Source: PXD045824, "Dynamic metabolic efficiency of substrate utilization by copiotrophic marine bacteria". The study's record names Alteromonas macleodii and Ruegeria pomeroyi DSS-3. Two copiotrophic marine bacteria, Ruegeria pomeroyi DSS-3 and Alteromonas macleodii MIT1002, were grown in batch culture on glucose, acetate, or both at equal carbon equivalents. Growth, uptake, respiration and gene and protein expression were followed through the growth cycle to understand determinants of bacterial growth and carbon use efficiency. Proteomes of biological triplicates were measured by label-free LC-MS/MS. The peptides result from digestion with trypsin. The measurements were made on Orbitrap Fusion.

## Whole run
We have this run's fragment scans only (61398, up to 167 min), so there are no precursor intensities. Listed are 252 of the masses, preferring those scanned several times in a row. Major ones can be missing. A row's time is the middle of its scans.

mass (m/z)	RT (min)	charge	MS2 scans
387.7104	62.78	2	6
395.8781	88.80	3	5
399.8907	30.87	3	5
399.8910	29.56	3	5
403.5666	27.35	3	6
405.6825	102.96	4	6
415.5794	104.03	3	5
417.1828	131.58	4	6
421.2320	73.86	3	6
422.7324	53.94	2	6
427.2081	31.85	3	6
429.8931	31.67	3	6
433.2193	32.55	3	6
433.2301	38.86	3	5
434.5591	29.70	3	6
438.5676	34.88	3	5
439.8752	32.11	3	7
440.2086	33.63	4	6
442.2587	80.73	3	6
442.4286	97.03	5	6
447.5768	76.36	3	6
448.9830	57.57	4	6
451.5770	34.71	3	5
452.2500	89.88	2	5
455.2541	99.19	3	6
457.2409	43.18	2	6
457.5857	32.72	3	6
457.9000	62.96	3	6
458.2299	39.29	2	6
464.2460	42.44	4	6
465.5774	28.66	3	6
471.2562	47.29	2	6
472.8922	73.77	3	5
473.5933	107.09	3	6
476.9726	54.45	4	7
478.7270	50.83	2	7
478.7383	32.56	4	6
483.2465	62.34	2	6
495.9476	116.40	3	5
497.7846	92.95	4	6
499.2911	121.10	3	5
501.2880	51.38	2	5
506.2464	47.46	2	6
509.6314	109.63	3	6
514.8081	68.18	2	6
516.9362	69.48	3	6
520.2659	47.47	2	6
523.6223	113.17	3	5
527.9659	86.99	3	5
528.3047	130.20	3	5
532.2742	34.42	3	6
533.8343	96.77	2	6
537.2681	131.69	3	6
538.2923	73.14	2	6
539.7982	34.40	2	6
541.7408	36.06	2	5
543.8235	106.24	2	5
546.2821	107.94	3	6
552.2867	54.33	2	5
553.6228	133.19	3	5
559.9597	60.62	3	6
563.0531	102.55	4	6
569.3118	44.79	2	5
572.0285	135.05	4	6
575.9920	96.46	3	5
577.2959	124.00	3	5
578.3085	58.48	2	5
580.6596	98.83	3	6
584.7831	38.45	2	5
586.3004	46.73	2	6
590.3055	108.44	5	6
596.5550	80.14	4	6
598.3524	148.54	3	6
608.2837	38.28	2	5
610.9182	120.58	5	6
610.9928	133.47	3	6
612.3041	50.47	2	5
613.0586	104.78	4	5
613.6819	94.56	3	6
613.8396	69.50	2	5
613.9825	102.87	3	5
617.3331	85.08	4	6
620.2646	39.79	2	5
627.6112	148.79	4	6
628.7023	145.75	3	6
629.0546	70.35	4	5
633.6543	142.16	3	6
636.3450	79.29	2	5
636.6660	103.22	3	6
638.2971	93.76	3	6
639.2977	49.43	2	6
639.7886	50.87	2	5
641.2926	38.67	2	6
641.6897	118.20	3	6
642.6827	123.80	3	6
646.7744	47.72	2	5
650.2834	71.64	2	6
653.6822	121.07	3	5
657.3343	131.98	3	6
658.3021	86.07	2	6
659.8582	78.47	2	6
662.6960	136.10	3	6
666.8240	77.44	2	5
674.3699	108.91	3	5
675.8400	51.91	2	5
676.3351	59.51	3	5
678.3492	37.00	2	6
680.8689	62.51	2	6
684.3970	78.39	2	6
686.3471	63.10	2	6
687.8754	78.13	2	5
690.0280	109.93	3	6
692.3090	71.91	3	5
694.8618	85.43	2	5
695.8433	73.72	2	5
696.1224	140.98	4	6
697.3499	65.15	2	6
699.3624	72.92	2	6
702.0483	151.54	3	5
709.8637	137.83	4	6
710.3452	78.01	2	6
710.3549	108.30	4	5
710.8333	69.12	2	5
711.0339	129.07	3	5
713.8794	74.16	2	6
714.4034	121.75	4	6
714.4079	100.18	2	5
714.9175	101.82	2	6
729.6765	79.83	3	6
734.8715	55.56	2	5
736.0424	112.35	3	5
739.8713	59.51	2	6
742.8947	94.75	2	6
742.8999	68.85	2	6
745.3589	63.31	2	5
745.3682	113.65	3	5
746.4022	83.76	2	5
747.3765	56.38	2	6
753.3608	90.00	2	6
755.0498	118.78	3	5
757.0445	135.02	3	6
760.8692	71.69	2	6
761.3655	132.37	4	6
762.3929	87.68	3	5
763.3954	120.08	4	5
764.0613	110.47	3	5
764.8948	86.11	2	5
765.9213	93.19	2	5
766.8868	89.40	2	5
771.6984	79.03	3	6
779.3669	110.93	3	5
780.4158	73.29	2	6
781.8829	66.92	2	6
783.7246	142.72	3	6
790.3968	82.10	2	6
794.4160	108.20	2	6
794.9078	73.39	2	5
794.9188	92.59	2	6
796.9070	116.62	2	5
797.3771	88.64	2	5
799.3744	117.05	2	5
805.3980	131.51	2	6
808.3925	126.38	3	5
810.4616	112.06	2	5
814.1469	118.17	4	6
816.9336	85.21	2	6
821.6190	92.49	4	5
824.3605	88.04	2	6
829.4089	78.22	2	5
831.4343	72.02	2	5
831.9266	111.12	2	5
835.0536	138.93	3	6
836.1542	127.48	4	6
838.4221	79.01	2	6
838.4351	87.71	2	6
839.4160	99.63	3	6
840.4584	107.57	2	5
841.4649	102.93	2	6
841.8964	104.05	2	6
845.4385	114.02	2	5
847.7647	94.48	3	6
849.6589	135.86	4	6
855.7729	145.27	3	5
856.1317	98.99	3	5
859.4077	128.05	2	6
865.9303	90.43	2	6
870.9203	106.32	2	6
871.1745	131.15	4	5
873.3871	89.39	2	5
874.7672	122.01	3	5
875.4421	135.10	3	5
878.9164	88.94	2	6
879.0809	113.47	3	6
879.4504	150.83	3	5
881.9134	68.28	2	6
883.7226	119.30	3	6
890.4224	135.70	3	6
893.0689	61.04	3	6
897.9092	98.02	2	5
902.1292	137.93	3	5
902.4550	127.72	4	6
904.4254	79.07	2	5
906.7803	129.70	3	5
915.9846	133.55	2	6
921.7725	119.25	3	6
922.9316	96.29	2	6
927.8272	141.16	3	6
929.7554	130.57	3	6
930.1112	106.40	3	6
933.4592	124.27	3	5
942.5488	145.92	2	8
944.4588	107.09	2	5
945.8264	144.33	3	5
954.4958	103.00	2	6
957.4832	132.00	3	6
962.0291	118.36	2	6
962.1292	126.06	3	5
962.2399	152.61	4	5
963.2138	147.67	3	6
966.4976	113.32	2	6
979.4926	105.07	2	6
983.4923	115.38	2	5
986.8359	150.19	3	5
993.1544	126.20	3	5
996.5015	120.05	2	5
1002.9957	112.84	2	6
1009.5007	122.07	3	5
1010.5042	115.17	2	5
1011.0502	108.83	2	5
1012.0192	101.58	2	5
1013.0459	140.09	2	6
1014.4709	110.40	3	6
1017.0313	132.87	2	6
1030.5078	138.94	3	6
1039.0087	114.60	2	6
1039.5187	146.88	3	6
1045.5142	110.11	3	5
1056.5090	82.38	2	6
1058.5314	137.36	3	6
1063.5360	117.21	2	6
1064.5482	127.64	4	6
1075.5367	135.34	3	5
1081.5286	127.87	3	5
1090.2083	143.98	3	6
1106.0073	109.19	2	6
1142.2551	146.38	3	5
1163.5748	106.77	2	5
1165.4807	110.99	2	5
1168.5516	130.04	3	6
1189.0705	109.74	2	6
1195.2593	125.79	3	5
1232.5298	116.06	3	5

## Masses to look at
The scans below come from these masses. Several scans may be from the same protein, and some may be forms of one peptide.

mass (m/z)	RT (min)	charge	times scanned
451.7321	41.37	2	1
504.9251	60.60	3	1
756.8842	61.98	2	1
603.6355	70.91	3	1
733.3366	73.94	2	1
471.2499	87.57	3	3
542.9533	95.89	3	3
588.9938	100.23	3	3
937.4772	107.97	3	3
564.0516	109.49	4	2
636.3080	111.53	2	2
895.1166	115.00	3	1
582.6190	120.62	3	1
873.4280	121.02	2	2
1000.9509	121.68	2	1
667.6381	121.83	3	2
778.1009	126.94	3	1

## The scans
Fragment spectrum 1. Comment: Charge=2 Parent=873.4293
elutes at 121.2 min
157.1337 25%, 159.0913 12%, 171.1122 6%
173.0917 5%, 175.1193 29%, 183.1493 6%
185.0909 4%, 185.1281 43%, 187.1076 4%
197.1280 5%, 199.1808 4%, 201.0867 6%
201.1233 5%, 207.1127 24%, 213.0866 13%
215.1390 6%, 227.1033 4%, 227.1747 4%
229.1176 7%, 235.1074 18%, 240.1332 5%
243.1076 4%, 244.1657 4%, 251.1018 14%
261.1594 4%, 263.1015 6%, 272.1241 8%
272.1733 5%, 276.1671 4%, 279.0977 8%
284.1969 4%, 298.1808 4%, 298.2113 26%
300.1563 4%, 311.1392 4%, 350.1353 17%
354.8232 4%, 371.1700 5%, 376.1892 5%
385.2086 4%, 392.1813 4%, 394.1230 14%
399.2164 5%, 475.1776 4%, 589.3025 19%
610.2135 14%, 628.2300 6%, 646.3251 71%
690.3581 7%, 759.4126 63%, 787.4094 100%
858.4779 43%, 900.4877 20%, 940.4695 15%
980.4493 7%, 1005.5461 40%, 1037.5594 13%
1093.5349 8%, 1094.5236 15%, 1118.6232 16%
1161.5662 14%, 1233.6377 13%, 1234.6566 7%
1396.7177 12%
Proposed peptides:
1. SFDYDLFVIGGGSGGVR: secure, 99%
Matched peaks: 646.3251 is y8+ | 759.4126 is y9+ | 858.4779 is y10+ | 1005.5461 is y11+ | 175.1193 is y1+ | 207.1127 is a2+ | 589.3025 is y7+ | 235.1074 is b2+ | 350.1353 is b3+ | 1118.6232 is y12+ | 394.1230 is DYD internal | 251.1018 is DY-CO internal | 610.2135 is b5-H2O+ | 1233.6377 is y13+ | 1396.7177 is y14+ | 279.0977 is DY internal | 690.3581 is y14-NH3++ | 229.1176 is DL internal | 628.2300 is b5+ | 263.1015 is FD internal | 171.1122 is IG internal | 201.1233 is DL-CO internal | 376.1892 is DLF internal | 392.1813 is YDL internal | 261.1594 is LF internal

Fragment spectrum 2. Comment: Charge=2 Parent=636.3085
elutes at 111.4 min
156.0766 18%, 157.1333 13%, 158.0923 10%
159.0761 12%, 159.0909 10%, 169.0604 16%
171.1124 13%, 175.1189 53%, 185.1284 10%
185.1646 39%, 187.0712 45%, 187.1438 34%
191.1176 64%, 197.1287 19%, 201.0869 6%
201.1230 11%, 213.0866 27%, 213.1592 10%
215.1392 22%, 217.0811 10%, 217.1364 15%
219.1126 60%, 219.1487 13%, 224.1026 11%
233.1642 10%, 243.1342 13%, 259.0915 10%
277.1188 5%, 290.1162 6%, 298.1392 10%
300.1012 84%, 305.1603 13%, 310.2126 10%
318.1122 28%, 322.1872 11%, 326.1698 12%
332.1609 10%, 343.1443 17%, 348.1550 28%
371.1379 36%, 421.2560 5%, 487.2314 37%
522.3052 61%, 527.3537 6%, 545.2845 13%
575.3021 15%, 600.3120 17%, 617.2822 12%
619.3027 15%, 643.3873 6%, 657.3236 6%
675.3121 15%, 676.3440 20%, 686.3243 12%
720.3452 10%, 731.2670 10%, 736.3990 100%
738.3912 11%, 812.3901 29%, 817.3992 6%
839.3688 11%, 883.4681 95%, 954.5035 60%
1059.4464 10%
Proposed peptides:
1. EGMAFVDTVFR: secure, 99%
Matched peaks: 736.3990 is y6+ | 883.4681 is y7+ | 300.1012 is b3-H2O+ | 191.1176 is AF-CO internal | 522.3052 is y4+ | 954.5035 is y8+ | 219.1126 is AF internal | 175.1189 is y1+ | 187.0712 is b2+ | 371.1379 is b4-H2O+ | 318.1122 is b3+ | 169.0604 is b2-H2O+ | 305.1603 is y2-NH3+ | 159.0761 is a2+ | 322.1872 is y2+ | 201.1230 is TV internal | 217.0811 is DT internal | 158.0923 is y1-NH3+ | 290.1162 is a3+ | 421.2560 is y3+

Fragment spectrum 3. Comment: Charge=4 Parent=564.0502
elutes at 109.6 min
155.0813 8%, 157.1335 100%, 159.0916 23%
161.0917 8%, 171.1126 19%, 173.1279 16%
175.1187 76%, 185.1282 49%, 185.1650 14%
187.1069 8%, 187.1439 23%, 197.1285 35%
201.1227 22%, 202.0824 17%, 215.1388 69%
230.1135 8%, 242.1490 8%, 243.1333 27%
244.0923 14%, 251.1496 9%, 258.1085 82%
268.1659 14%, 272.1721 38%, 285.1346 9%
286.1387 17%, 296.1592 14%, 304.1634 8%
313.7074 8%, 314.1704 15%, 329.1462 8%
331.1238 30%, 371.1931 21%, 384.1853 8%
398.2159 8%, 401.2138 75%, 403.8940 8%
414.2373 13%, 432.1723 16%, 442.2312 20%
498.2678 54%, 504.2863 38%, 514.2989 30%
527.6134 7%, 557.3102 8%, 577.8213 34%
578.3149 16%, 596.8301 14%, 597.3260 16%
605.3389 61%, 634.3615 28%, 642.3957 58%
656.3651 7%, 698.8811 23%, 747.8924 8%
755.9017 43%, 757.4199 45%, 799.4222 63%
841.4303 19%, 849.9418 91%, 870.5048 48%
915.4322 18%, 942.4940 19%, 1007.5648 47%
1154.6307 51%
Proposed peptides:
1. GAELAITSNEIFHLDKLPER: secure, 99%
Matched peaks: 157.1335 is LA-CO internal | 849.9418 is y14++ | 258.1085 is b3+ | 175.1187 is y1+ | 401.2138 is y3+ | 215.1388 is IT internal | 799.4222 is y13++ | 642.3957 is y5+ | 1154.6307 is y9+ | 185.1282 is LA internal | 870.5048 is y7+ | 1007.5648 is y8+ | 757.4199 is y6+ | 755.9017 is y12++ | 504.2863 is y8++ | 197.1285 is IT-H2O internal | 577.8213 is y9++ | 514.2989 is y4+ | 331.1238 is SNE internal | 634.3615 is y10++ | 243.1333 is EL internal | 187.1439 is IT-CO internal | 698.8811 is y11++ | 371.1931 is b4+ | 442.2312 is b5+ | 841.4303 is y14-NH3++ | 202.0824 is SN internal | 432.1723 is TSNE internal | 314.1704 is AEL internal | 296.1592 is AEL-H2O internal | 244.0923 is NE internal | 414.2373 is a5+ | 251.1496 is HL internal | 285.1346 is FH internal | 398.2159 is IFH internal | 230.1135 is a3+ | 384.1853 is y3-NH3+ | 304.1634 is y2+ | 656.3651 is b7+

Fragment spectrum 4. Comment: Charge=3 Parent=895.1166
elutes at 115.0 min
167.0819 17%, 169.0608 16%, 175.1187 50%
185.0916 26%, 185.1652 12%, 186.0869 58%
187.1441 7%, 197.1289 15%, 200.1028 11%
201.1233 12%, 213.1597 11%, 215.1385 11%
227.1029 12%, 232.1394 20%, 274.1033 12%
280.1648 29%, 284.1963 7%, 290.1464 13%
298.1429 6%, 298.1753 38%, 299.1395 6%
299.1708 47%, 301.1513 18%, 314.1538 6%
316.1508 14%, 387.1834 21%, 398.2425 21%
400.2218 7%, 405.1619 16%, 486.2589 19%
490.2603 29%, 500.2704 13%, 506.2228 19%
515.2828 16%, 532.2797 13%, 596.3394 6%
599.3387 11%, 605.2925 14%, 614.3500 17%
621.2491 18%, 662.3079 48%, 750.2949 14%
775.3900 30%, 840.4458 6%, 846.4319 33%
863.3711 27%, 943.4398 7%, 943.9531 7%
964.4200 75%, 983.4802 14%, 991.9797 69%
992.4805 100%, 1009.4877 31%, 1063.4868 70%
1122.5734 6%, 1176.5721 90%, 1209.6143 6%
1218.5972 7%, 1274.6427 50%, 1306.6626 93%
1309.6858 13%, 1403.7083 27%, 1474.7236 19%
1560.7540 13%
Proposed peptides:
1. GQIVVDDYSQTAVPSIYAIGDVTDR with an M+1 precursor: secure, 98%
Matched peaks: 992.4805 is y9-NH3+ | 1306.6626 is y12+ | 186.0869 is b2+ | 175.1187 is y1+ | 662.3079 is y6+ | 299.1708 is b3+ | 298.1753 is PSI internal | 846.4319 is y8+ | 1009.4877 is y9+ | 775.3900 is y7+ | 280.1648 is PSI-H2O internal | 490.2603 is y4+ | 398.2425 is b4+ | 301.1513 is QTA internal | 169.0608 is b2-NH3+ | 605.2925 is y5+ | 316.1508 is DVT internal | 290.1464 is y2+ | 532.2797 is PSIYA internal | 1560.7540 is b15+ | 400.2218 is QTAV internal | 1122.5734 is y10+ | 1209.6143 is y11+

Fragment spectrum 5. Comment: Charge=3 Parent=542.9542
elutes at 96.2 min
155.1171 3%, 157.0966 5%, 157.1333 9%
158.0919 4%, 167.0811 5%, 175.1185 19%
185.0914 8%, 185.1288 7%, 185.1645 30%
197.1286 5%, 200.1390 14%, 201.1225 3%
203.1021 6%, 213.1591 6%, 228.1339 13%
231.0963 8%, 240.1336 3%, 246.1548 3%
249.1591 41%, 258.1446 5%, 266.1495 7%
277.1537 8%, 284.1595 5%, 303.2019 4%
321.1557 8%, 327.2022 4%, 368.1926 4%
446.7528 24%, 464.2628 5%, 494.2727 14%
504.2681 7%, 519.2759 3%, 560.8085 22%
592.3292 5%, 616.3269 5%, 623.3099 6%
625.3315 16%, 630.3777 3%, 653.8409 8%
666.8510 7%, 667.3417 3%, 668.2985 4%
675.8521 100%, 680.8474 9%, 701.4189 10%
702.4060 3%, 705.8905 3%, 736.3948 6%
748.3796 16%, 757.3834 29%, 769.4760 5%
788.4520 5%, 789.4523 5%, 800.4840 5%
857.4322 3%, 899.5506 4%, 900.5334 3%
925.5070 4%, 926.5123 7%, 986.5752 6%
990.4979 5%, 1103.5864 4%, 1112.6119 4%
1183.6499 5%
Proposed peptides:
1. LYTELDRLEGVYR: secure, 99%
Matched peaks: 675.8521 is y11++ | 249.1591 is a2+ | 757.3834 is y12++ | 446.7528 is y7++ | 560.8085 is y9++ | 175.1185 is y1+ | 748.3796 is y12-H2O++ | 625.3315 is y10++ | 494.2727 is y4+ | 321.1557 is y2-NH3+ | 231.0963 is TE internal | 277.1537 is b2+ | 504.2681 is y8++ | 666.8510 is y11-H2O++ | 623.3099 is y5+ | 736.3948 is y6+ | 203.1021 is TE-CO internal | 616.3269 is y10-H2O++ | 157.0966 is GV internal | 990.4979 is y8-NH3+ | 1103.5864 is y9-NH3+ | 158.0919 is y1-NH3+ | 667.3417 is y11-NH3++

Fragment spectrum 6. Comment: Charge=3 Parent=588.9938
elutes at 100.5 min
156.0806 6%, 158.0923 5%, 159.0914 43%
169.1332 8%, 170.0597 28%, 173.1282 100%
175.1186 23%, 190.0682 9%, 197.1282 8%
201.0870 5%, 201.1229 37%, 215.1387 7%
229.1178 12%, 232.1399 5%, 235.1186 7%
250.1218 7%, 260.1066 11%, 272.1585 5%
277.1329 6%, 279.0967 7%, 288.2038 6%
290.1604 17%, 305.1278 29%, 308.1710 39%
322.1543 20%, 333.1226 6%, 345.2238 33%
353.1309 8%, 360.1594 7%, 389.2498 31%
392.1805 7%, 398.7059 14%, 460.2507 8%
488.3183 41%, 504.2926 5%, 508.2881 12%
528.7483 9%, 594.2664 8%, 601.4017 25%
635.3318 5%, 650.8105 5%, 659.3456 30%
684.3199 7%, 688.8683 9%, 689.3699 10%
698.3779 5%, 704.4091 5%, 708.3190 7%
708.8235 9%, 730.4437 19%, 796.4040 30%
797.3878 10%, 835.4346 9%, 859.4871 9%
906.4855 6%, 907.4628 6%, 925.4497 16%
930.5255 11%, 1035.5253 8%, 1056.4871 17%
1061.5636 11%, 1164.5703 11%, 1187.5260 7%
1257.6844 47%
Proposed peptides:
1. TVAVHPVMAEELVTLR: secure, 99%
Matched peaks: 173.1282 is a2+ | 1257.6844 is y11+ | 488.3183 is y4+ | 308.1710 is AVH internal | 201.1229 is b2+ | 389.2498 is y3+ | 601.4017 is y5+ | 175.1186 is y1+ | 730.4437 is y6+ | 508.2881 is b5+ | 1164.5703 is b11+ | 930.5255 is y8+ | 1061.5636 is y9+ | 689.3699 is b13++ 13C | 859.4871 is y7+ | 688.8683 is b13++ | 197.1282 is PV internal | 1035.5253 is b10+ | 169.1332 is PV-CO internal | 235.1186 is HP internal | 215.1387 is TL internal | 288.2038 is y2+ | 906.4855 is b9+ | 272.1585 is b3+ | 158.0923 is y1-NH3+ | 201.0870 is AE internal | 704.4091 is b7+
Probable second peptide in the scan: WYDLMMEHAQDLGR (3+, m/z 588.93): 232.1399 is y2+ | 345.2238 is y3+ | 460.2507 is y4+ | 659.3456 is y6+ | 796.4040 is y7+ | 925.4497 is y8+ | 1056.4871 is y9+ | 1187.5260 is y10+

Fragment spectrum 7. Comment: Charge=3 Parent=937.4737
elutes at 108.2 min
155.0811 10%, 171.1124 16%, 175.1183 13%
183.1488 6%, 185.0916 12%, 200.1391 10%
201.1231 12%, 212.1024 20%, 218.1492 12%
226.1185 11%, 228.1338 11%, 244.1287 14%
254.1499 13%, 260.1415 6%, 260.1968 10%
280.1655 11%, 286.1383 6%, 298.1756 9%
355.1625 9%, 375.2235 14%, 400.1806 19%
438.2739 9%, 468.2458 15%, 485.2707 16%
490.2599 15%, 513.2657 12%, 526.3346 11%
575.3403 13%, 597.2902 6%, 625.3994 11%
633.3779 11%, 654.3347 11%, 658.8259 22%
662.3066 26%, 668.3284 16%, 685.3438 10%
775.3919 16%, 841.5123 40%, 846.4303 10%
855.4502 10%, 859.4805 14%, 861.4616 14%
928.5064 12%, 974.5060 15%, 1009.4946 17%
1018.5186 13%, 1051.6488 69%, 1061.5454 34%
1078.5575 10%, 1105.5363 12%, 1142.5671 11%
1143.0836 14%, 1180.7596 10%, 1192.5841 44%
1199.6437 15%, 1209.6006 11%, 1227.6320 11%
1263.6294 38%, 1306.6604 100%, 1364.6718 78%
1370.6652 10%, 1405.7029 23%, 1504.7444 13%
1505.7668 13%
Proposed peptides:
1. KGQIVVDDYSQTAVPSIYAIGDVTDR: secure, 99%
Matched peaks: 1306.6604 is y12+ | 1192.5841 is y22++ | 662.3066 is y6+ | 1405.7029 is b13+ | 658.8259 is b12-H2O++ | 1009.4946 is y9+ | 775.3919 is y7+ | 490.2599 is y4+ | 1018.5186 is b9+ | 175.1183 is y1+ | 1504.7444 is b14+ | 1105.5363 is b10+ | 526.3346 is b5+ | 625.3994 is b6+ | 1209.6006 is y11+ | 280.1655 is PSI-H2O internal | 846.4303 is y8+ | 855.4502 is b8+ | 298.1756 is PSI internal | 286.1383 is IGD internal

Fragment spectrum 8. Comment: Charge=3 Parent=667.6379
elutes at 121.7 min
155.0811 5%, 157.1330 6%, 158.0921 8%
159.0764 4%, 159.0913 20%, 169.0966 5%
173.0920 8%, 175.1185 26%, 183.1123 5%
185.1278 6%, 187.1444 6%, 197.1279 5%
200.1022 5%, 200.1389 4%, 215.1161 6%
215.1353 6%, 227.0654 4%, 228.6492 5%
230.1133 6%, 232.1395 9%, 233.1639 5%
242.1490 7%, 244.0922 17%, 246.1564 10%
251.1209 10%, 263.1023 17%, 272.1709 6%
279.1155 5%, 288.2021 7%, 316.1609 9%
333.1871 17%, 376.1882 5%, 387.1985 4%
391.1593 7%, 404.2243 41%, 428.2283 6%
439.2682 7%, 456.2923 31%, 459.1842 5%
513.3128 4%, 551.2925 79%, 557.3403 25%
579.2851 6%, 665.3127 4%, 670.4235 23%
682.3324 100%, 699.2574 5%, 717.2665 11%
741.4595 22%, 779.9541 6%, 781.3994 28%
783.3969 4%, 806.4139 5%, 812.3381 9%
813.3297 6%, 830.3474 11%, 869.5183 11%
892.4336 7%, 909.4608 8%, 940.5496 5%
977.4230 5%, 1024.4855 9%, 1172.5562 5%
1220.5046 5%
Proposed peptides:
1. ATNGDEELFDQVMFATGR: secure, 99%
Matched peaks: 682.3324 is y6+ | 551.2925 is y5+ | 404.2243 is y4+ | 781.3994 is y7+ | 175.1185 is y1+ | 263.1023 is FD internal | 333.1871 is y3+ | 244.0922 is DQ internal | 717.2665 is b7+ | 830.3474 is b8+ | 251.1209 is MF-CO internal | 232.1395 is y2+ | 1024.4855 is y9+ | 316.1609 is y3-NH3+ | 812.3381 is b8-H2O+ | 158.0921 is y1-NH3+ | 909.4608 is y8+ | 173.0920 is b2+ | 391.1593 is FDQ internal | 892.4336 is y8-NH3+ | 215.1161 is y2-NH3+ | 230.1133 is ATG internal | 813.3297 is b8-NH3+ | 977.4230 is b9+ | 1220.5046 is b11+ | 376.1882 is LFD internal | 699.2574 is b7-H2O+ | 279.1155 is MF internal | 459.1842 is b5+ | 155.0811 is b2-H2O+ | 665.3127 is y6-NH3+ | 387.1985 is y4-NH3+ | 159.0764 is TG internal
Probable second peptide in the scan: AGLWTLTQTSAQALTPAIR (3+, m/z 667.04): 242.1490 is b3+ | 288.2021 is y2+ | 428.2283 is b4+ | 456.2923 is y4+ | 557.3403 is y5+ | 670.4235 is y6+ | 741.4595 is y7+ | 869.5183 is y8+ | 940.5496 is y9+

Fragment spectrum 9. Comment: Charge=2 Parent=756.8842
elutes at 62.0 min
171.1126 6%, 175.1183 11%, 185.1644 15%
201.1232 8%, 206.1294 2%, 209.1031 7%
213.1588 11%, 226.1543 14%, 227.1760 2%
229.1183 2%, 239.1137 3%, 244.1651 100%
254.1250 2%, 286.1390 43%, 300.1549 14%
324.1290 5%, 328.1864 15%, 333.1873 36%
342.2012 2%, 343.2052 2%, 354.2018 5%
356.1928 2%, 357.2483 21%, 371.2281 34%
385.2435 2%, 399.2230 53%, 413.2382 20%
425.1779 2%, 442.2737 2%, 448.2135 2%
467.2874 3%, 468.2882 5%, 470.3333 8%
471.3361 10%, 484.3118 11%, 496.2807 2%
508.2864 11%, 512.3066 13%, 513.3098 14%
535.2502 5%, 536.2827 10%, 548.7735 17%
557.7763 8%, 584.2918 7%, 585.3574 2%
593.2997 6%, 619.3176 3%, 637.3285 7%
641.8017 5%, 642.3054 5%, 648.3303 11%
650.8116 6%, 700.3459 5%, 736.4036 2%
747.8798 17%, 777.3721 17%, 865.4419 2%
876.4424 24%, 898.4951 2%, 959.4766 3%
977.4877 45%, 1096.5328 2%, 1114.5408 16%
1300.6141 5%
Proposed peptides:
1. LVDAHTVELSDGTR: secure, 99%
Matched peaks: 399.2230 is b4+ | 977.4877 is y9+ | 286.1390 is VDA internal | 333.1873 is y3+ | 371.2281 is a4+ | 876.4424 is y8+ | 777.3721 is y7+ | 548.7735 is y10-H2O++ | 747.8798 is precursor-H2O++ | 1114.5408 is y10+ | 185.1644 is a2+ | 328.1864 is b3+ | 648.3303 is y6+ | 213.1588 is b2+ | 175.1183 is y1+ | 508.2864 is a5+ | 536.2827 is b5+ | 557.7763 is y10++ | 201.1232 is TV internal | 637.3285 is b6+ | 209.1031 is AH internal | 584.2918 is y11-H2O++ | 593.2997 is y11++ | 650.8116 is y12++ | 535.2502 is y5+ | 642.3054 is y12-NH3++ | 641.8017 is y12-H2O++ | 324.1290 is DAH internal | 700.3459 is y13++ | 1300.6141 is y12+ | 239.1137 is HT internal | 959.4766 is y9-H2O+ | 229.1183 is VE internal | 1096.5328 is y10-H2O+ | 342.2012 is VEL internal | 448.2135 is y4+ | 425.1779 is DAHT internal | 736.4036 is b7+ | 865.4419 is b8+

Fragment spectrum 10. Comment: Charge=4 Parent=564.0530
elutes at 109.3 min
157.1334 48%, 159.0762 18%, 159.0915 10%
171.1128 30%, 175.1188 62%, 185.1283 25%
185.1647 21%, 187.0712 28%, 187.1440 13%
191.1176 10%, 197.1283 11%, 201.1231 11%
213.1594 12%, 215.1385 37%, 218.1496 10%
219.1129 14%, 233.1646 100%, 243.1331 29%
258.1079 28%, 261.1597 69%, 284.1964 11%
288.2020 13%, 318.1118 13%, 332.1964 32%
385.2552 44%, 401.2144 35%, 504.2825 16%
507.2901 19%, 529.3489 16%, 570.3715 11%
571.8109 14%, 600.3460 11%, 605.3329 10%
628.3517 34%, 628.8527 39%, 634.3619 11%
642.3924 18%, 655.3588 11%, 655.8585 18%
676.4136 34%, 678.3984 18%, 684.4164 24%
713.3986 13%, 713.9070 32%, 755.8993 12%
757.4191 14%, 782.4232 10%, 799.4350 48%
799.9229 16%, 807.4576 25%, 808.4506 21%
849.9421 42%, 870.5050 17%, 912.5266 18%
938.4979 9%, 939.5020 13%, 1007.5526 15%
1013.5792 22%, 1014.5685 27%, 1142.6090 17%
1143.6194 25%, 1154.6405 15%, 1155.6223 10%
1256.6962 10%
Same precursor as scan 3 and at about the same time. The peaks in common include scan 3's y6+, y7+, y8+, y8++, y9+, y10++, y12++ and y14++.
Proposed peptides:
1. GAELAITSNEIFHLDKLPER: secure, 99%
Matched peaks: 175.1188 is y1+ | 849.9421 is y14++ | 401.2144 is y3+ | 258.1079 is b3+ | 642.3924 is y5+ | 870.5050 is y7+ | 504.2825 is y8++ | 1154.6405 is y9+ | 1007.5526 is y8+ | 757.4191 is y6+ | 755.8993 is y12++ | 634.3619 is y10++
Probable second peptide in the scan: LFAVLETLDNGKPIR (3+, m/z 562.66): 261.1597 is b2+ | 288.2020 is y2+ | 332.1964 is b3+ | 385.2552 is y3+ | 570.3715 is y5+ | 684.4164 is y6+ | 912.5266 is y8+ | 1013.5792 is y9+ | 1142.6090 is y10+

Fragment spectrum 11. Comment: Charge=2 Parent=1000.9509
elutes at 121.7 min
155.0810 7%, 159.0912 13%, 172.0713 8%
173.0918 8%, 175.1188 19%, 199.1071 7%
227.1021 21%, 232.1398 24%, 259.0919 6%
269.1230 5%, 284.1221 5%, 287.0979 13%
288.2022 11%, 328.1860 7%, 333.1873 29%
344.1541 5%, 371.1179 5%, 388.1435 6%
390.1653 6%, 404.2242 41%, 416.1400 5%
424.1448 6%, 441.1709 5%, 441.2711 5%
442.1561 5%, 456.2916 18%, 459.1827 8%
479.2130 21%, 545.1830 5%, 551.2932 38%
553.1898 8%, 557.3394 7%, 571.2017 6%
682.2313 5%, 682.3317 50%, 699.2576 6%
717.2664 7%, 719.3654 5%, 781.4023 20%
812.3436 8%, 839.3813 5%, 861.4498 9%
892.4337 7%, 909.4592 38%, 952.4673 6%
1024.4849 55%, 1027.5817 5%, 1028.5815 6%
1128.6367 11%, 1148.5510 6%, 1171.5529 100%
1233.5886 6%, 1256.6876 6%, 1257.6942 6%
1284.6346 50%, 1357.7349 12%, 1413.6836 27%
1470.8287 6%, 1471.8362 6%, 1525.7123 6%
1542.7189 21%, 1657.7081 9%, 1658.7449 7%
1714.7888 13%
The same neutral mass as scan 8, in a different charge state and at about the same time. The peaks in common include scan 8's y2+, y3+, y4+, y5+, y6+, y7+, y8+ and y9+.
Proposed peptides:
1. ATNGDEELFDQVMFATGR: secure, 99%
Matched peaks: 1171.5529 is y10+ | 1024.4849 is y9+ | 682.3317 is y6+ | 1284.6346 is y11+ | 404.2242 is y4+ | 551.2932 is y5+ | 909.4592 is y8+ | 333.1873 is y3+ | 1413.6836 is y12+ | 232.1398 is y2+ | 1542.7189 is y13+ | 781.4023 is y7+ | 175.1188 is y1+ | 287.0979 is NGD internal | 172.0713 is NG internal | 459.1827 is b5+ | 173.0918 is b2+ | 812.3436 is b8-H2O+ | 892.4337 is y8-NH3+ | 155.0810 is b2-H2O+ | 717.2664 is b7+ | 699.2576 is b7-H2O+ | 571.2017 is b6-NH3+ | 259.0919 is EE internal | 388.1435 is TNGD internal | 442.1561 is b5-NH3+ | 416.1400 is NGDE internal | 269.1230 is b3-H2O+ | 344.1541 is b4+ | 441.1709 is b5-H2O+

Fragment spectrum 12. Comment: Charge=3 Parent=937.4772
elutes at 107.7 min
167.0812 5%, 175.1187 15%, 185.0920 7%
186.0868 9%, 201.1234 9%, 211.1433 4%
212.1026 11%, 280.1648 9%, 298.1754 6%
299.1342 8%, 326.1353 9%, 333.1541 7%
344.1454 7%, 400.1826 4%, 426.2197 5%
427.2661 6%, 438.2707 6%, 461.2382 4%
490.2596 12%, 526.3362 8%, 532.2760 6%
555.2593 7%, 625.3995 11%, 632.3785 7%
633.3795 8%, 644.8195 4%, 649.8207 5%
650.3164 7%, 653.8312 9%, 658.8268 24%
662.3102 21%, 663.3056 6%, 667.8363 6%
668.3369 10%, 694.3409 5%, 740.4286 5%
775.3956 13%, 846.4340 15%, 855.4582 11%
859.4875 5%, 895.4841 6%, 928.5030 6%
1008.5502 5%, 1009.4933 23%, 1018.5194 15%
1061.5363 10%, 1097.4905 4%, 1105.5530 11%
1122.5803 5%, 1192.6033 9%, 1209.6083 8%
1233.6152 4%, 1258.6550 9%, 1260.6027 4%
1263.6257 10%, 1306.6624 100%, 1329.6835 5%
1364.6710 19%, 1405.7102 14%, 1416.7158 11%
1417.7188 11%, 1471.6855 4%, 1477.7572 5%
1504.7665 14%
Same precursor as scan 7. Shared peaks include that scan's y1+, y4+, y6+, y7+, y8+, y9+, y11+ and y12+.
Proposed peptides:
1. KGQIVVDDYSQTAVPSIYAIGDVTDR: secure, 99%
Matched peaks: 1306.6624 is y12+ | 658.8268 is b12-H2O++ | 1009.4933 is y9+ | 662.3102 is y6+ | 1018.5194 is b9+ | 846.4340 is y8+ | 175.1187 is y1+ | 1405.7102 is b13+ | 1504.7665 is b14+ | 775.3956 is y7+ | 490.2596 is y4+ | 855.4582 is b8+ | 625.3995 is b6+ | 1105.5530 is b10+ | 668.3369 is b12++ 13C | 186.0868 is GQ internal | 653.8312 is y12++ | 201.1234 is SI internal | 280.1648 is PSI-H2O internal | 1209.6083 is y11+ | 526.3362 is b5+ | 185.0920 is PS internal | 298.1754 is PSI internal | 667.8363 is b12++ | 532.2760 is PSIYA internal | 427.2661 is b4+ | 694.3409 is b13-H2O++ | 167.0812 is PS-H2O internal | 1122.5803 is y10+ | 740.4286 is b7+ | 1233.6152 is b11+ | 461.2382 is PSIY internal

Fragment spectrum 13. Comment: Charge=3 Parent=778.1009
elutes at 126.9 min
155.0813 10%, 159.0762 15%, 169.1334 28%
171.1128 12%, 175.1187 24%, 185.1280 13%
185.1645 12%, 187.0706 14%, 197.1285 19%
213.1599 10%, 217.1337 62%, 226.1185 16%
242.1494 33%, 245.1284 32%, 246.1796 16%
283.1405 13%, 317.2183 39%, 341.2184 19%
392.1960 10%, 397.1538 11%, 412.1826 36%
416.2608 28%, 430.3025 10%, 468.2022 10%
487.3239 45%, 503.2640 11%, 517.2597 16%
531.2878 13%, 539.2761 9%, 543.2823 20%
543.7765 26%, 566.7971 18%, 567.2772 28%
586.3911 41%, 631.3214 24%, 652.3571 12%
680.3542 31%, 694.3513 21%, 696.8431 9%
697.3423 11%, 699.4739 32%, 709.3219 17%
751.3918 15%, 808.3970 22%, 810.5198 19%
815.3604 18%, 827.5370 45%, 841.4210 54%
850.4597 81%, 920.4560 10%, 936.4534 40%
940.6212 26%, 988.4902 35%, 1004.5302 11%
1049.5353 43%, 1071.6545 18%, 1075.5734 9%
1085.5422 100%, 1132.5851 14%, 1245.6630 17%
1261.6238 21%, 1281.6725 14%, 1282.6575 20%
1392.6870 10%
Proposed peptides:
1. VLGC[+57.0215]HIVAPGAGEMIQLVGIAVK: secure, 98%
Matched peaks: 850.4597 is b8+ | 827.5370 is y8+ | 487.3239 is y5+ | 586.3911 is y6+ | 317.2183 is y3+ | 412.1826 is PGAGE internal | 242.1494 is GIA internal | 699.4739 is y7+ | 680.3542 is b6+ | 567.2772 is b5+ | 940.6212 is y9+ | 631.3214 is b13++ | 808.3970 is b16-H2O++ | 1261.6238 is b13+ | 810.5198 is y8-NH3+ | 341.2184 is QLV internal | 1071.6545 is y10+ | 566.7971 is b12++ | 226.1185 is APG internal | 246.1796 is y2+ | 1132.5851 is b12+ | 283.1405 is PGAG internal | 652.3571 is a6+ | 185.1645 is a2+ | 1004.5302 is b10+ | 697.3423 is b14++ 13C | 1392.6870 is b14+ | 430.3025 is y4+ | 213.1599 is b2+ | 468.2022 is LGC[+57.0215]H internal | 696.8431 is b14++ | 1075.5734 is b11+ | 539.2761 is a5+
Probable second peptide in the scan: TGDGAGIHVQIPVPFFYDQIR (3+, m/z 777.40): 159.0762 is b2+ | 175.1187 is y1+ | 416.2608 is y3+ | 531.2878 is y4+ | 694.3513 is y5+ | 709.3219 is b8+ | 841.4210 is y6+ | 936.4534 is b10+ | 988.4902 is y7+ | 1049.5353 is b11+ | 1085.5422 is y8+ | 1245.6630 is b13+

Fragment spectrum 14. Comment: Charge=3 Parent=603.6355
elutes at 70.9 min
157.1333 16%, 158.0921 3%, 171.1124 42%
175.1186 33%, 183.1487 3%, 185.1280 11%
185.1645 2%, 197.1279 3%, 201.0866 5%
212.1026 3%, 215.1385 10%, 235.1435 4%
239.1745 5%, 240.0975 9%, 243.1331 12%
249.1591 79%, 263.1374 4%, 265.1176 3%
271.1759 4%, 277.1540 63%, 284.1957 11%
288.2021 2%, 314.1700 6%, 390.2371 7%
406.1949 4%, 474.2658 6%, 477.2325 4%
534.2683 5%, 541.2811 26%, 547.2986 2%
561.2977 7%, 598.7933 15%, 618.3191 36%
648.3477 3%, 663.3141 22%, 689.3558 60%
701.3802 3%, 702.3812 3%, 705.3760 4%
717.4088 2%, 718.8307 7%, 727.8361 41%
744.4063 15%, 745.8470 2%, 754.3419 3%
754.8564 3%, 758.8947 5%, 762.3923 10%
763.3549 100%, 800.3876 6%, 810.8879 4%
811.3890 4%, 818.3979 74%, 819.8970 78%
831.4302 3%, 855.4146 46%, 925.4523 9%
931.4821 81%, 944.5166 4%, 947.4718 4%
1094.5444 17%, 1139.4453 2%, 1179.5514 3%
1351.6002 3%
Proposed peptides:
1. VALAEEDRYGGTC[+57.0215]VIR: secure, 99%
Matched peaks: 763.3549 is y13++ | 819.8970 is y14++ | 855.4146 is y15++ | 171.1124 is b2+ | 727.8361 is y12++ | 175.1186 is y1+ | 541.2811 is y9++ | 663.3141 is y11++ | 157.1333 is AL-CO internal | 598.7933 is y10++ | 185.1280 is AL internal | 284.1957 is b3+ | 762.3923 is y7+ | 925.4523 is y8+ | 718.8307 is y12-H2O++ | 314.1700 is LAE internal | 201.0866 is AE internal | 811.3890 is y14-NH3++ | 271.1759 is y2-NH3+ | 705.3760 is y6+ | 810.8879 is y14-H2O++ | 158.0921 is y1-NH3+ | 648.3477 is y5+ | 754.3419 is y13-H2O++ | 1179.5514 is y10-NH3+ | 547.2986 is y4+ | 288.2021 is y2+
Probable second peptide in the scan: IYIEAGSGIER (2+, m/z 604.32): 277.1540 is b2+ | 390.2371 is b3+ | 474.2658 is y4+ | 561.2977 is y5+ | 618.3191 is y6+ | 689.3558 is y7+ | 818.3979 is y8+ | 931.4821 is y9+ | 1094.5444 is y10+

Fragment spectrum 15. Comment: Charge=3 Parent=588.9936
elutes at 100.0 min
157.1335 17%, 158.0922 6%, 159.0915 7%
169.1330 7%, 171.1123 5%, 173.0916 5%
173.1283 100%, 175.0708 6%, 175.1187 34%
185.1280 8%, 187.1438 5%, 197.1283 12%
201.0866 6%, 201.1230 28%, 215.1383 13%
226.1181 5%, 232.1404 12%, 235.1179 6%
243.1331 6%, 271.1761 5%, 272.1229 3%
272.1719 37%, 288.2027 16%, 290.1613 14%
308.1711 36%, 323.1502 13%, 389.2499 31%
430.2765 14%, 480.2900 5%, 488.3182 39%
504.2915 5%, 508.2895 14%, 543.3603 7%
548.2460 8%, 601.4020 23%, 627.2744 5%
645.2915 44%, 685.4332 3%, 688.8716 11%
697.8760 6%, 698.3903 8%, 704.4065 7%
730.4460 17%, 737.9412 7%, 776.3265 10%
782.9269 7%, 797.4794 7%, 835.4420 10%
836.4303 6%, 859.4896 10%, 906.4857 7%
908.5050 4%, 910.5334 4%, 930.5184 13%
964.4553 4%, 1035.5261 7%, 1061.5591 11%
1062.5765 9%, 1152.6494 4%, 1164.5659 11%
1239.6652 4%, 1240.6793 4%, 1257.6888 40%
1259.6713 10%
The same precursor as scan 6. Shared peaks include that scan's y3+, y4+, y5+, y6+, y7+, y8+, y9+ and y11+.
Proposed peptides:
1. TVAVHPVMAEELVTLR: secure, 99%
Matched peaks: 173.1283 is a2+ | 1257.6888 is y11+ | 488.3182 is y4+ | 308.1711 is AVH internal | 175.1187 is y1+ | 389.2499 is y3+ | 201.1230 is b2+ | 601.4020 is y5+ | 730.4460 is y6+ | 288.2027 is y2+ | 508.2895 is b5+ | 930.5184 is y8+ | 215.1383 is TL internal | 197.1283 is PV internal | 1164.5659 is b11+ | 688.8716 is b13++ | 1061.5591 is y9+ | 859.4896 is y7+ | 835.4420 is b8+ | 169.1330 is PV-CO internal | 704.4065 is b7+ | 782.9269 is y14++ | 906.4857 is b9+ | 1035.5261 is b10+ | 158.0922 is y1-NH3+ | 201.0866 is AE internal | 697.8760 is y12++ | 235.1179 is HP internal | 243.1331 is EL internal | 187.1438 is TL-CO internal | 171.1123 is VA internal | 480.2900 is a5+ | 271.1761 is y2-NH3+ | 173.0916 is AE-CO internal | 1240.6793 is y11-H2O+ 13C | 1239.6652 is y11-H2O+

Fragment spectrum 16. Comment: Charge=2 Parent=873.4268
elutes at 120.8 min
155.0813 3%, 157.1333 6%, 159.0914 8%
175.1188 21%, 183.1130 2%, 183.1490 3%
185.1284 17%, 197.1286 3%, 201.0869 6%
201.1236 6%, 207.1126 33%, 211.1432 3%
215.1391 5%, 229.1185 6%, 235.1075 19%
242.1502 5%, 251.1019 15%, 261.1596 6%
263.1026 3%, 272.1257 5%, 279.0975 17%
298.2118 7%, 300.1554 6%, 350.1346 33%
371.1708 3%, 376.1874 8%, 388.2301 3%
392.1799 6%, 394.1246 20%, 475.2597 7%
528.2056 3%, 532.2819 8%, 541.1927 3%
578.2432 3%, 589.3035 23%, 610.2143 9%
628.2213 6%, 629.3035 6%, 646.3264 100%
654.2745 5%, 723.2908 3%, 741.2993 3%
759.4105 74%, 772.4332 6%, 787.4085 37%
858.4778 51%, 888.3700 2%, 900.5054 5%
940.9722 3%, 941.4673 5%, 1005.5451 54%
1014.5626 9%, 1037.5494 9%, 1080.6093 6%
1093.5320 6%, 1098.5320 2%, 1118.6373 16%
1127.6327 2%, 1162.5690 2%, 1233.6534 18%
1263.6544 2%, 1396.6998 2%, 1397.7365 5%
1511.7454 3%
Same precursor as scan 1 and at about the same time. Shared peaks include that scan's y1+, y7+, y8+, y9+, y10+, y11+, y12+ and y13+.
Proposed peptides:
1. SFDYDLFVIGGGSGGVR: secure, 99%
Matched peaks: 646.3264 is y8+ | 759.4105 is y9+ | 1005.5451 is y11+ | 858.4778 is y10+ | 350.1346 is b3+ | 207.1126 is a2+ | 589.3035 is y7+ | 175.1188 is y1+ | 394.1246 is DYD internal | 235.1075 is b2+ | 1233.6534 is y13+ | 279.0975 is DY internal | 1118.6373 is y12+ | 251.1019 is DY-CO internal | 610.2143 is b5-H2O+ | 376.1874 is DLF internal | 532.2819 is y6+ | 475.2597 is y5+ | 629.3035 is y8-NH3+ | 628.2213 is b5+ | 392.1799 is YDL internal | 201.1236 is DL-CO internal | 229.1185 is DL internal | 261.1596 is LF internal | 1511.7454 is y15+ | 541.1927 is FDYD internal | 388.2301 is y4+ | 741.2993 is b6+ | 263.1026 is FD internal | 723.2908 is b6-H2O+ | 888.3700 is b7+

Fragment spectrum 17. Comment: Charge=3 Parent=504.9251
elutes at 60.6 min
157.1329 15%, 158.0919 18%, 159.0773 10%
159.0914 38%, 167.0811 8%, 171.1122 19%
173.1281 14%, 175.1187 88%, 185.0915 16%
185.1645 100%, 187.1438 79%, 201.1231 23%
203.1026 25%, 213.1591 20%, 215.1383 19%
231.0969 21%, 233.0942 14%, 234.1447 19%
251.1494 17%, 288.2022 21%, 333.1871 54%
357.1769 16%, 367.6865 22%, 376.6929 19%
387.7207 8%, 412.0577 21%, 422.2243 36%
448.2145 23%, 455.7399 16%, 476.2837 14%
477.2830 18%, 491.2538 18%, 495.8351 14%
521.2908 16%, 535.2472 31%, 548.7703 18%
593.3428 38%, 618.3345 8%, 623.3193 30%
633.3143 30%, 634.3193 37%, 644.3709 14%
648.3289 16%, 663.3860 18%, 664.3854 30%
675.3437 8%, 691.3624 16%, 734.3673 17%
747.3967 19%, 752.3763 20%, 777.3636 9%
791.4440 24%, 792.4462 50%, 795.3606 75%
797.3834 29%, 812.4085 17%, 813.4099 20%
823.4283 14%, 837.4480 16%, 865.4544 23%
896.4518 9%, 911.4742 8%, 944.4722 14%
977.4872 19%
The same neutral mass as scan 9, in a different charge state. Shared peaks include scan 9's b2+, y1+, y3+, y4+, y5+, y6+, y7+ and y9+.
Proposed peptides:
1. LVDAHTVELSDGTR: secure, 99%
Matched peaks: 185.1645 is a2+ | 175.1187 is y1+ | 333.1871 is y3+ | 535.2472 is y5+ | 448.2145 is y4+ | 213.1591 is b2+ | 977.4872 is y9+ | 548.7703 is y10-H2O++ | 158.0919 is y1-NH3+ | 648.3289 is y6+ | 777.3636 is y7+

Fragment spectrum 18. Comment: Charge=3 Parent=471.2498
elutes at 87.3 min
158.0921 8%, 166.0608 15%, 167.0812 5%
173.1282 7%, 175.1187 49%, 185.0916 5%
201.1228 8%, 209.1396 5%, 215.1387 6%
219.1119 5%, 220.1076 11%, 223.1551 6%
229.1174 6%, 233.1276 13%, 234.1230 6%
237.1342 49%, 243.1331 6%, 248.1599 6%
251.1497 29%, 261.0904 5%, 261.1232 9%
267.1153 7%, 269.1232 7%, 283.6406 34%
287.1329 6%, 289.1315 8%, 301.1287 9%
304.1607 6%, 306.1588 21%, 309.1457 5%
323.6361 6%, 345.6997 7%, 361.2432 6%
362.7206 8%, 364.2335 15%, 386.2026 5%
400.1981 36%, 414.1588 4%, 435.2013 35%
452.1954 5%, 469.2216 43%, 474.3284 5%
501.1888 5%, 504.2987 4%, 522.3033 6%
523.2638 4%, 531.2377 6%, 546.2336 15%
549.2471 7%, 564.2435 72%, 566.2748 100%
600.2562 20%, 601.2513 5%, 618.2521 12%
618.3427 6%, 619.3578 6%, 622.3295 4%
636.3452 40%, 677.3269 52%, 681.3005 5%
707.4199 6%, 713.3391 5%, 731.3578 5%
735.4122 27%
Proposed peptides:
1. LHLGTNVLEMER: secure, 99%
Matched peaks: 564.2435 is y4+ | 677.3269 is y5+ | 175.1187 is y1+ | 636.3452 is b6+ | 435.2013 is y3+ | 251.1497 is b2+ | 735.4122 is b7+ | 546.2336 is y4-H2O+ | 364.2335 is b3+ | 158.0921 is y1-NH3+ | 707.4199 is a7+ | 287.1329 is y2-NH3+ | 223.1551 is a2+ | 304.1607 is y2+ | 522.3033 is b5+ | 386.2026 is LGTN internal
Probable second peptide in the scan: VHYMSLDPYMR (3+, m/z 471.22): 237.1342 is b2+ | 306.1588 is y2+ | 400.1981 is b3+ | 469.2216 is y3+ | 531.2377 is b4+ | 566.2748 is y4+ | 681.3005 is y5+ | 731.3578 is b6+

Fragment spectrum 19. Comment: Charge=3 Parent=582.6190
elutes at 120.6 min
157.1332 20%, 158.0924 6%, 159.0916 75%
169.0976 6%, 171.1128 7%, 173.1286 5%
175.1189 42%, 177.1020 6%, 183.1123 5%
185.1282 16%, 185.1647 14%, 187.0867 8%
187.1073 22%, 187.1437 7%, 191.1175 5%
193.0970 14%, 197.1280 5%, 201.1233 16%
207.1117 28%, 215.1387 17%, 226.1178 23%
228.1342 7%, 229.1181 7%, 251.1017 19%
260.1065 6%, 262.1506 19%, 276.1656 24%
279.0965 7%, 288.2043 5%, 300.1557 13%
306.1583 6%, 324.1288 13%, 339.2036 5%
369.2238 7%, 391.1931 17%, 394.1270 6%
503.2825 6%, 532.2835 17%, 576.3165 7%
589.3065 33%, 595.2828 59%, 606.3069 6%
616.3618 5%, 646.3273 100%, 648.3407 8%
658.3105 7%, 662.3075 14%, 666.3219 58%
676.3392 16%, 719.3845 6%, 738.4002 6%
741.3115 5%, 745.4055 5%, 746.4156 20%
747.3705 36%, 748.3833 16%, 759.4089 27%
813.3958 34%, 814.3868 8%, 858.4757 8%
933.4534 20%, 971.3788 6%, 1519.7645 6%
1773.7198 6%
The same neutral mass as scan 16, at another charge and at about the same time. Shared peaks include that scan's b6+, y1+, y6+, y7+, y8+, y9+ and y10+.
Proposed peptides:
1. SFDYDLFVIGGGSGGVR: probable, 90%
Matched peaks: 646.3273 is y8+ | 175.1189 is y1+ | 747.3705 is y15-H2O++ | 589.3065 is y7+ | 207.1117 is a2+ | 759.4089 is y9+ | 532.2835 is y6+ | 858.4757 is y10+ | 228.1342 is IGG internal | 503.2825 is y11++ | 158.0924 is y1-NH3+ | 394.1270 is DYD internal | 741.3115 is b6+
Probable second peptide in the scan: EGHPALAAWFAGFESR (3+, m/z 582.62): 262.1506 is y2+ | 324.1288 is b3+ | 391.1931 is y3+ | 595.2828 is y5+ | 666.3219 is y6+ | 676.3392 is b7+ | 933.4534 is b9+

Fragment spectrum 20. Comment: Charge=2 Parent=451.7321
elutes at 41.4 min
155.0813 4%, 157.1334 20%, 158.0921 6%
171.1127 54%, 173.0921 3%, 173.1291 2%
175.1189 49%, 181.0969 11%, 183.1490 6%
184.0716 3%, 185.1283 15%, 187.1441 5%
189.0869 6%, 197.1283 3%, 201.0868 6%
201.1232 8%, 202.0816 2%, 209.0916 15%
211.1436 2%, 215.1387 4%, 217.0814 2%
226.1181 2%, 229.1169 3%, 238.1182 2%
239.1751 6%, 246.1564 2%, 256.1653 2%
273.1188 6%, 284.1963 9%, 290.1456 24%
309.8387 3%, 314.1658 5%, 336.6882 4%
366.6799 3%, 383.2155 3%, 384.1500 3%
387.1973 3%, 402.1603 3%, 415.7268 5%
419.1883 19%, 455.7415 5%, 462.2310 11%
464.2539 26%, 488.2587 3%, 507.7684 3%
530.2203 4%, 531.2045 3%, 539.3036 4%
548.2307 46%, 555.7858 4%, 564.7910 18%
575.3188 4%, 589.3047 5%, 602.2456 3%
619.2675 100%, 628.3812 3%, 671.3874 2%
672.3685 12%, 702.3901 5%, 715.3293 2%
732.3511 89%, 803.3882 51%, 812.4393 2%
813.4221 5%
Against scan 14, the neutral mass is about 906.44 Da lighter. The peaks in common include scan 14's b2+, b3+ and y1+. Shifted by that mass, divided by the ion's charge: scan 14's y14++ to 366.6799 (y6++ here).
Proposed peptides:
1. VALAEEDR: secure, 99%
Matched peaks: 619.2675 is y5+ | 732.3511 is y6+ | 171.1127 is b2+ | 803.3882 is y7+ | 175.1189 is y1+ | 548.2307 is y4+ | 290.1456 is y2+ | 157.1334 is AL-CO internal | 419.1883 is y3+ | 185.1283 is AL internal | 284.1963 is b3+ | 158.0921 is y1-NH3+ | 273.1188 is y2-NH3+ | 201.0868 is AE internal | 530.2203 is y4-H2O+ | 402.1603 is y3-NH3+ | 173.0921 is AE-CO internal | 602.2456 is y5-NH3+ | 366.6799 is y6++ | 531.2045 is y4-NH3+ | 256.1653 is ALA internal | 715.3293 is y6-NH3+

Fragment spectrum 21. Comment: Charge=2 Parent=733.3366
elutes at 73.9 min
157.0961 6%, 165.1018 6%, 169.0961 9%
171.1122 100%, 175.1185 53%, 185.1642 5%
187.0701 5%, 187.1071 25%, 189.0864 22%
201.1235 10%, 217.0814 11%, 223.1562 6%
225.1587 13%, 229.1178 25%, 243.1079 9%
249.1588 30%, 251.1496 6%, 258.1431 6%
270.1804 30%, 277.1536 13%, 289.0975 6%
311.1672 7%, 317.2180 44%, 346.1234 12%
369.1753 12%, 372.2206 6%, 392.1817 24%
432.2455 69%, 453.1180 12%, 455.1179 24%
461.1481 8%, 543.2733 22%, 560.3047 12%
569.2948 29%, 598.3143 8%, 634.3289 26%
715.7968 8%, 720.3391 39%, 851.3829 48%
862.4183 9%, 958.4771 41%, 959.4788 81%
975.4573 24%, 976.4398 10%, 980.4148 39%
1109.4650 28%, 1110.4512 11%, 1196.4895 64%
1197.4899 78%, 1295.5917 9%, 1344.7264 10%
Proposed peptides:
1. GLVSEEMC[+57.0215]QN[+0.9840]GIK: secure, 99%
Matched peaks: 171.1122 is b2+ | 1197.4899 is y10+ 13C | 432.2455 is y4+ | 1196.4895 is y10+ | 851.3829 is y7+ | 317.2180 is y3+ | 720.3391 is y6+ | 980.4148 is y8+ | 270.1804 is b3+ | 1109.4650 is y9+ | 187.1071 is VS internal | 543.2733 is y5-NH3+ | 189.0864 is SE-CO internal | 346.1234 is SEE internal | 560.3047 is y5+ | 217.0814 is SE internal | 169.0961 is VS-H2O internal | 461.1481 is C[+57.0215]QN[+0.9840]G internal | 289.0975 is C[+57.0215]Q internal

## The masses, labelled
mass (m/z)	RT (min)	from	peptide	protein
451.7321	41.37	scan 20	VALAEEDR	gor
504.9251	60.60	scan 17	LVDAHTVELSDGTR	gor
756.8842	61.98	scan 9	LVDAHTVELSDGTR	gor
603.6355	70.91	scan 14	VALAEEDRYGGTC[+57.0215]VIR	gor
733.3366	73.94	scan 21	GLVSEEMC[+57.0215]QN[+0.9840]GIK	gor
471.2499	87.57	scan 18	LHLGTNVLEMER	gor
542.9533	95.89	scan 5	LYTELDRLEGVYR	gor
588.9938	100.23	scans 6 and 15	TVAVHPVMAEELVTLR	gor
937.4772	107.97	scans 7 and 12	KGQIVVDDYSQTAVPSIYAIGDVTDR	gor
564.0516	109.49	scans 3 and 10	GAELAITSNEIFHLDKLPER	gor
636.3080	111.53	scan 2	EGMAFVDTVFR	gor
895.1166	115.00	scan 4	GQIVVDDYSQTAVPSIYAIGDVTDR with an M+1 precursor	gor
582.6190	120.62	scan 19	SFDYDLFVIGGGSGGVR	gor
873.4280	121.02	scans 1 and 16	SFDYDLFVIGGGSGGVR	gor
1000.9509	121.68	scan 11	ATNGDEELFDQVMFATGR	gor
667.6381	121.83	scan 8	ATNGDEELFDQVMFATGR	gor
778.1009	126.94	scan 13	VLGC[+57.0215]HIVAPGAGEMIQLVGIAVK	gor

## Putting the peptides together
- Scans 1, 2, 3, 4, 5, 6, 7, 8, 9, 10, 11, 12, 13, 14, 15, 16, 17, 18, 19, 20 and 21: 14 peptides of Glutathione reductase (gor, Q5LTT4). These scans cover residues 2-18, 31-46, 88-100, 117-130, 151-170, 213-237, 246-263, 282-307, 317-327, 398-420 and 431-446 of its 452 residues.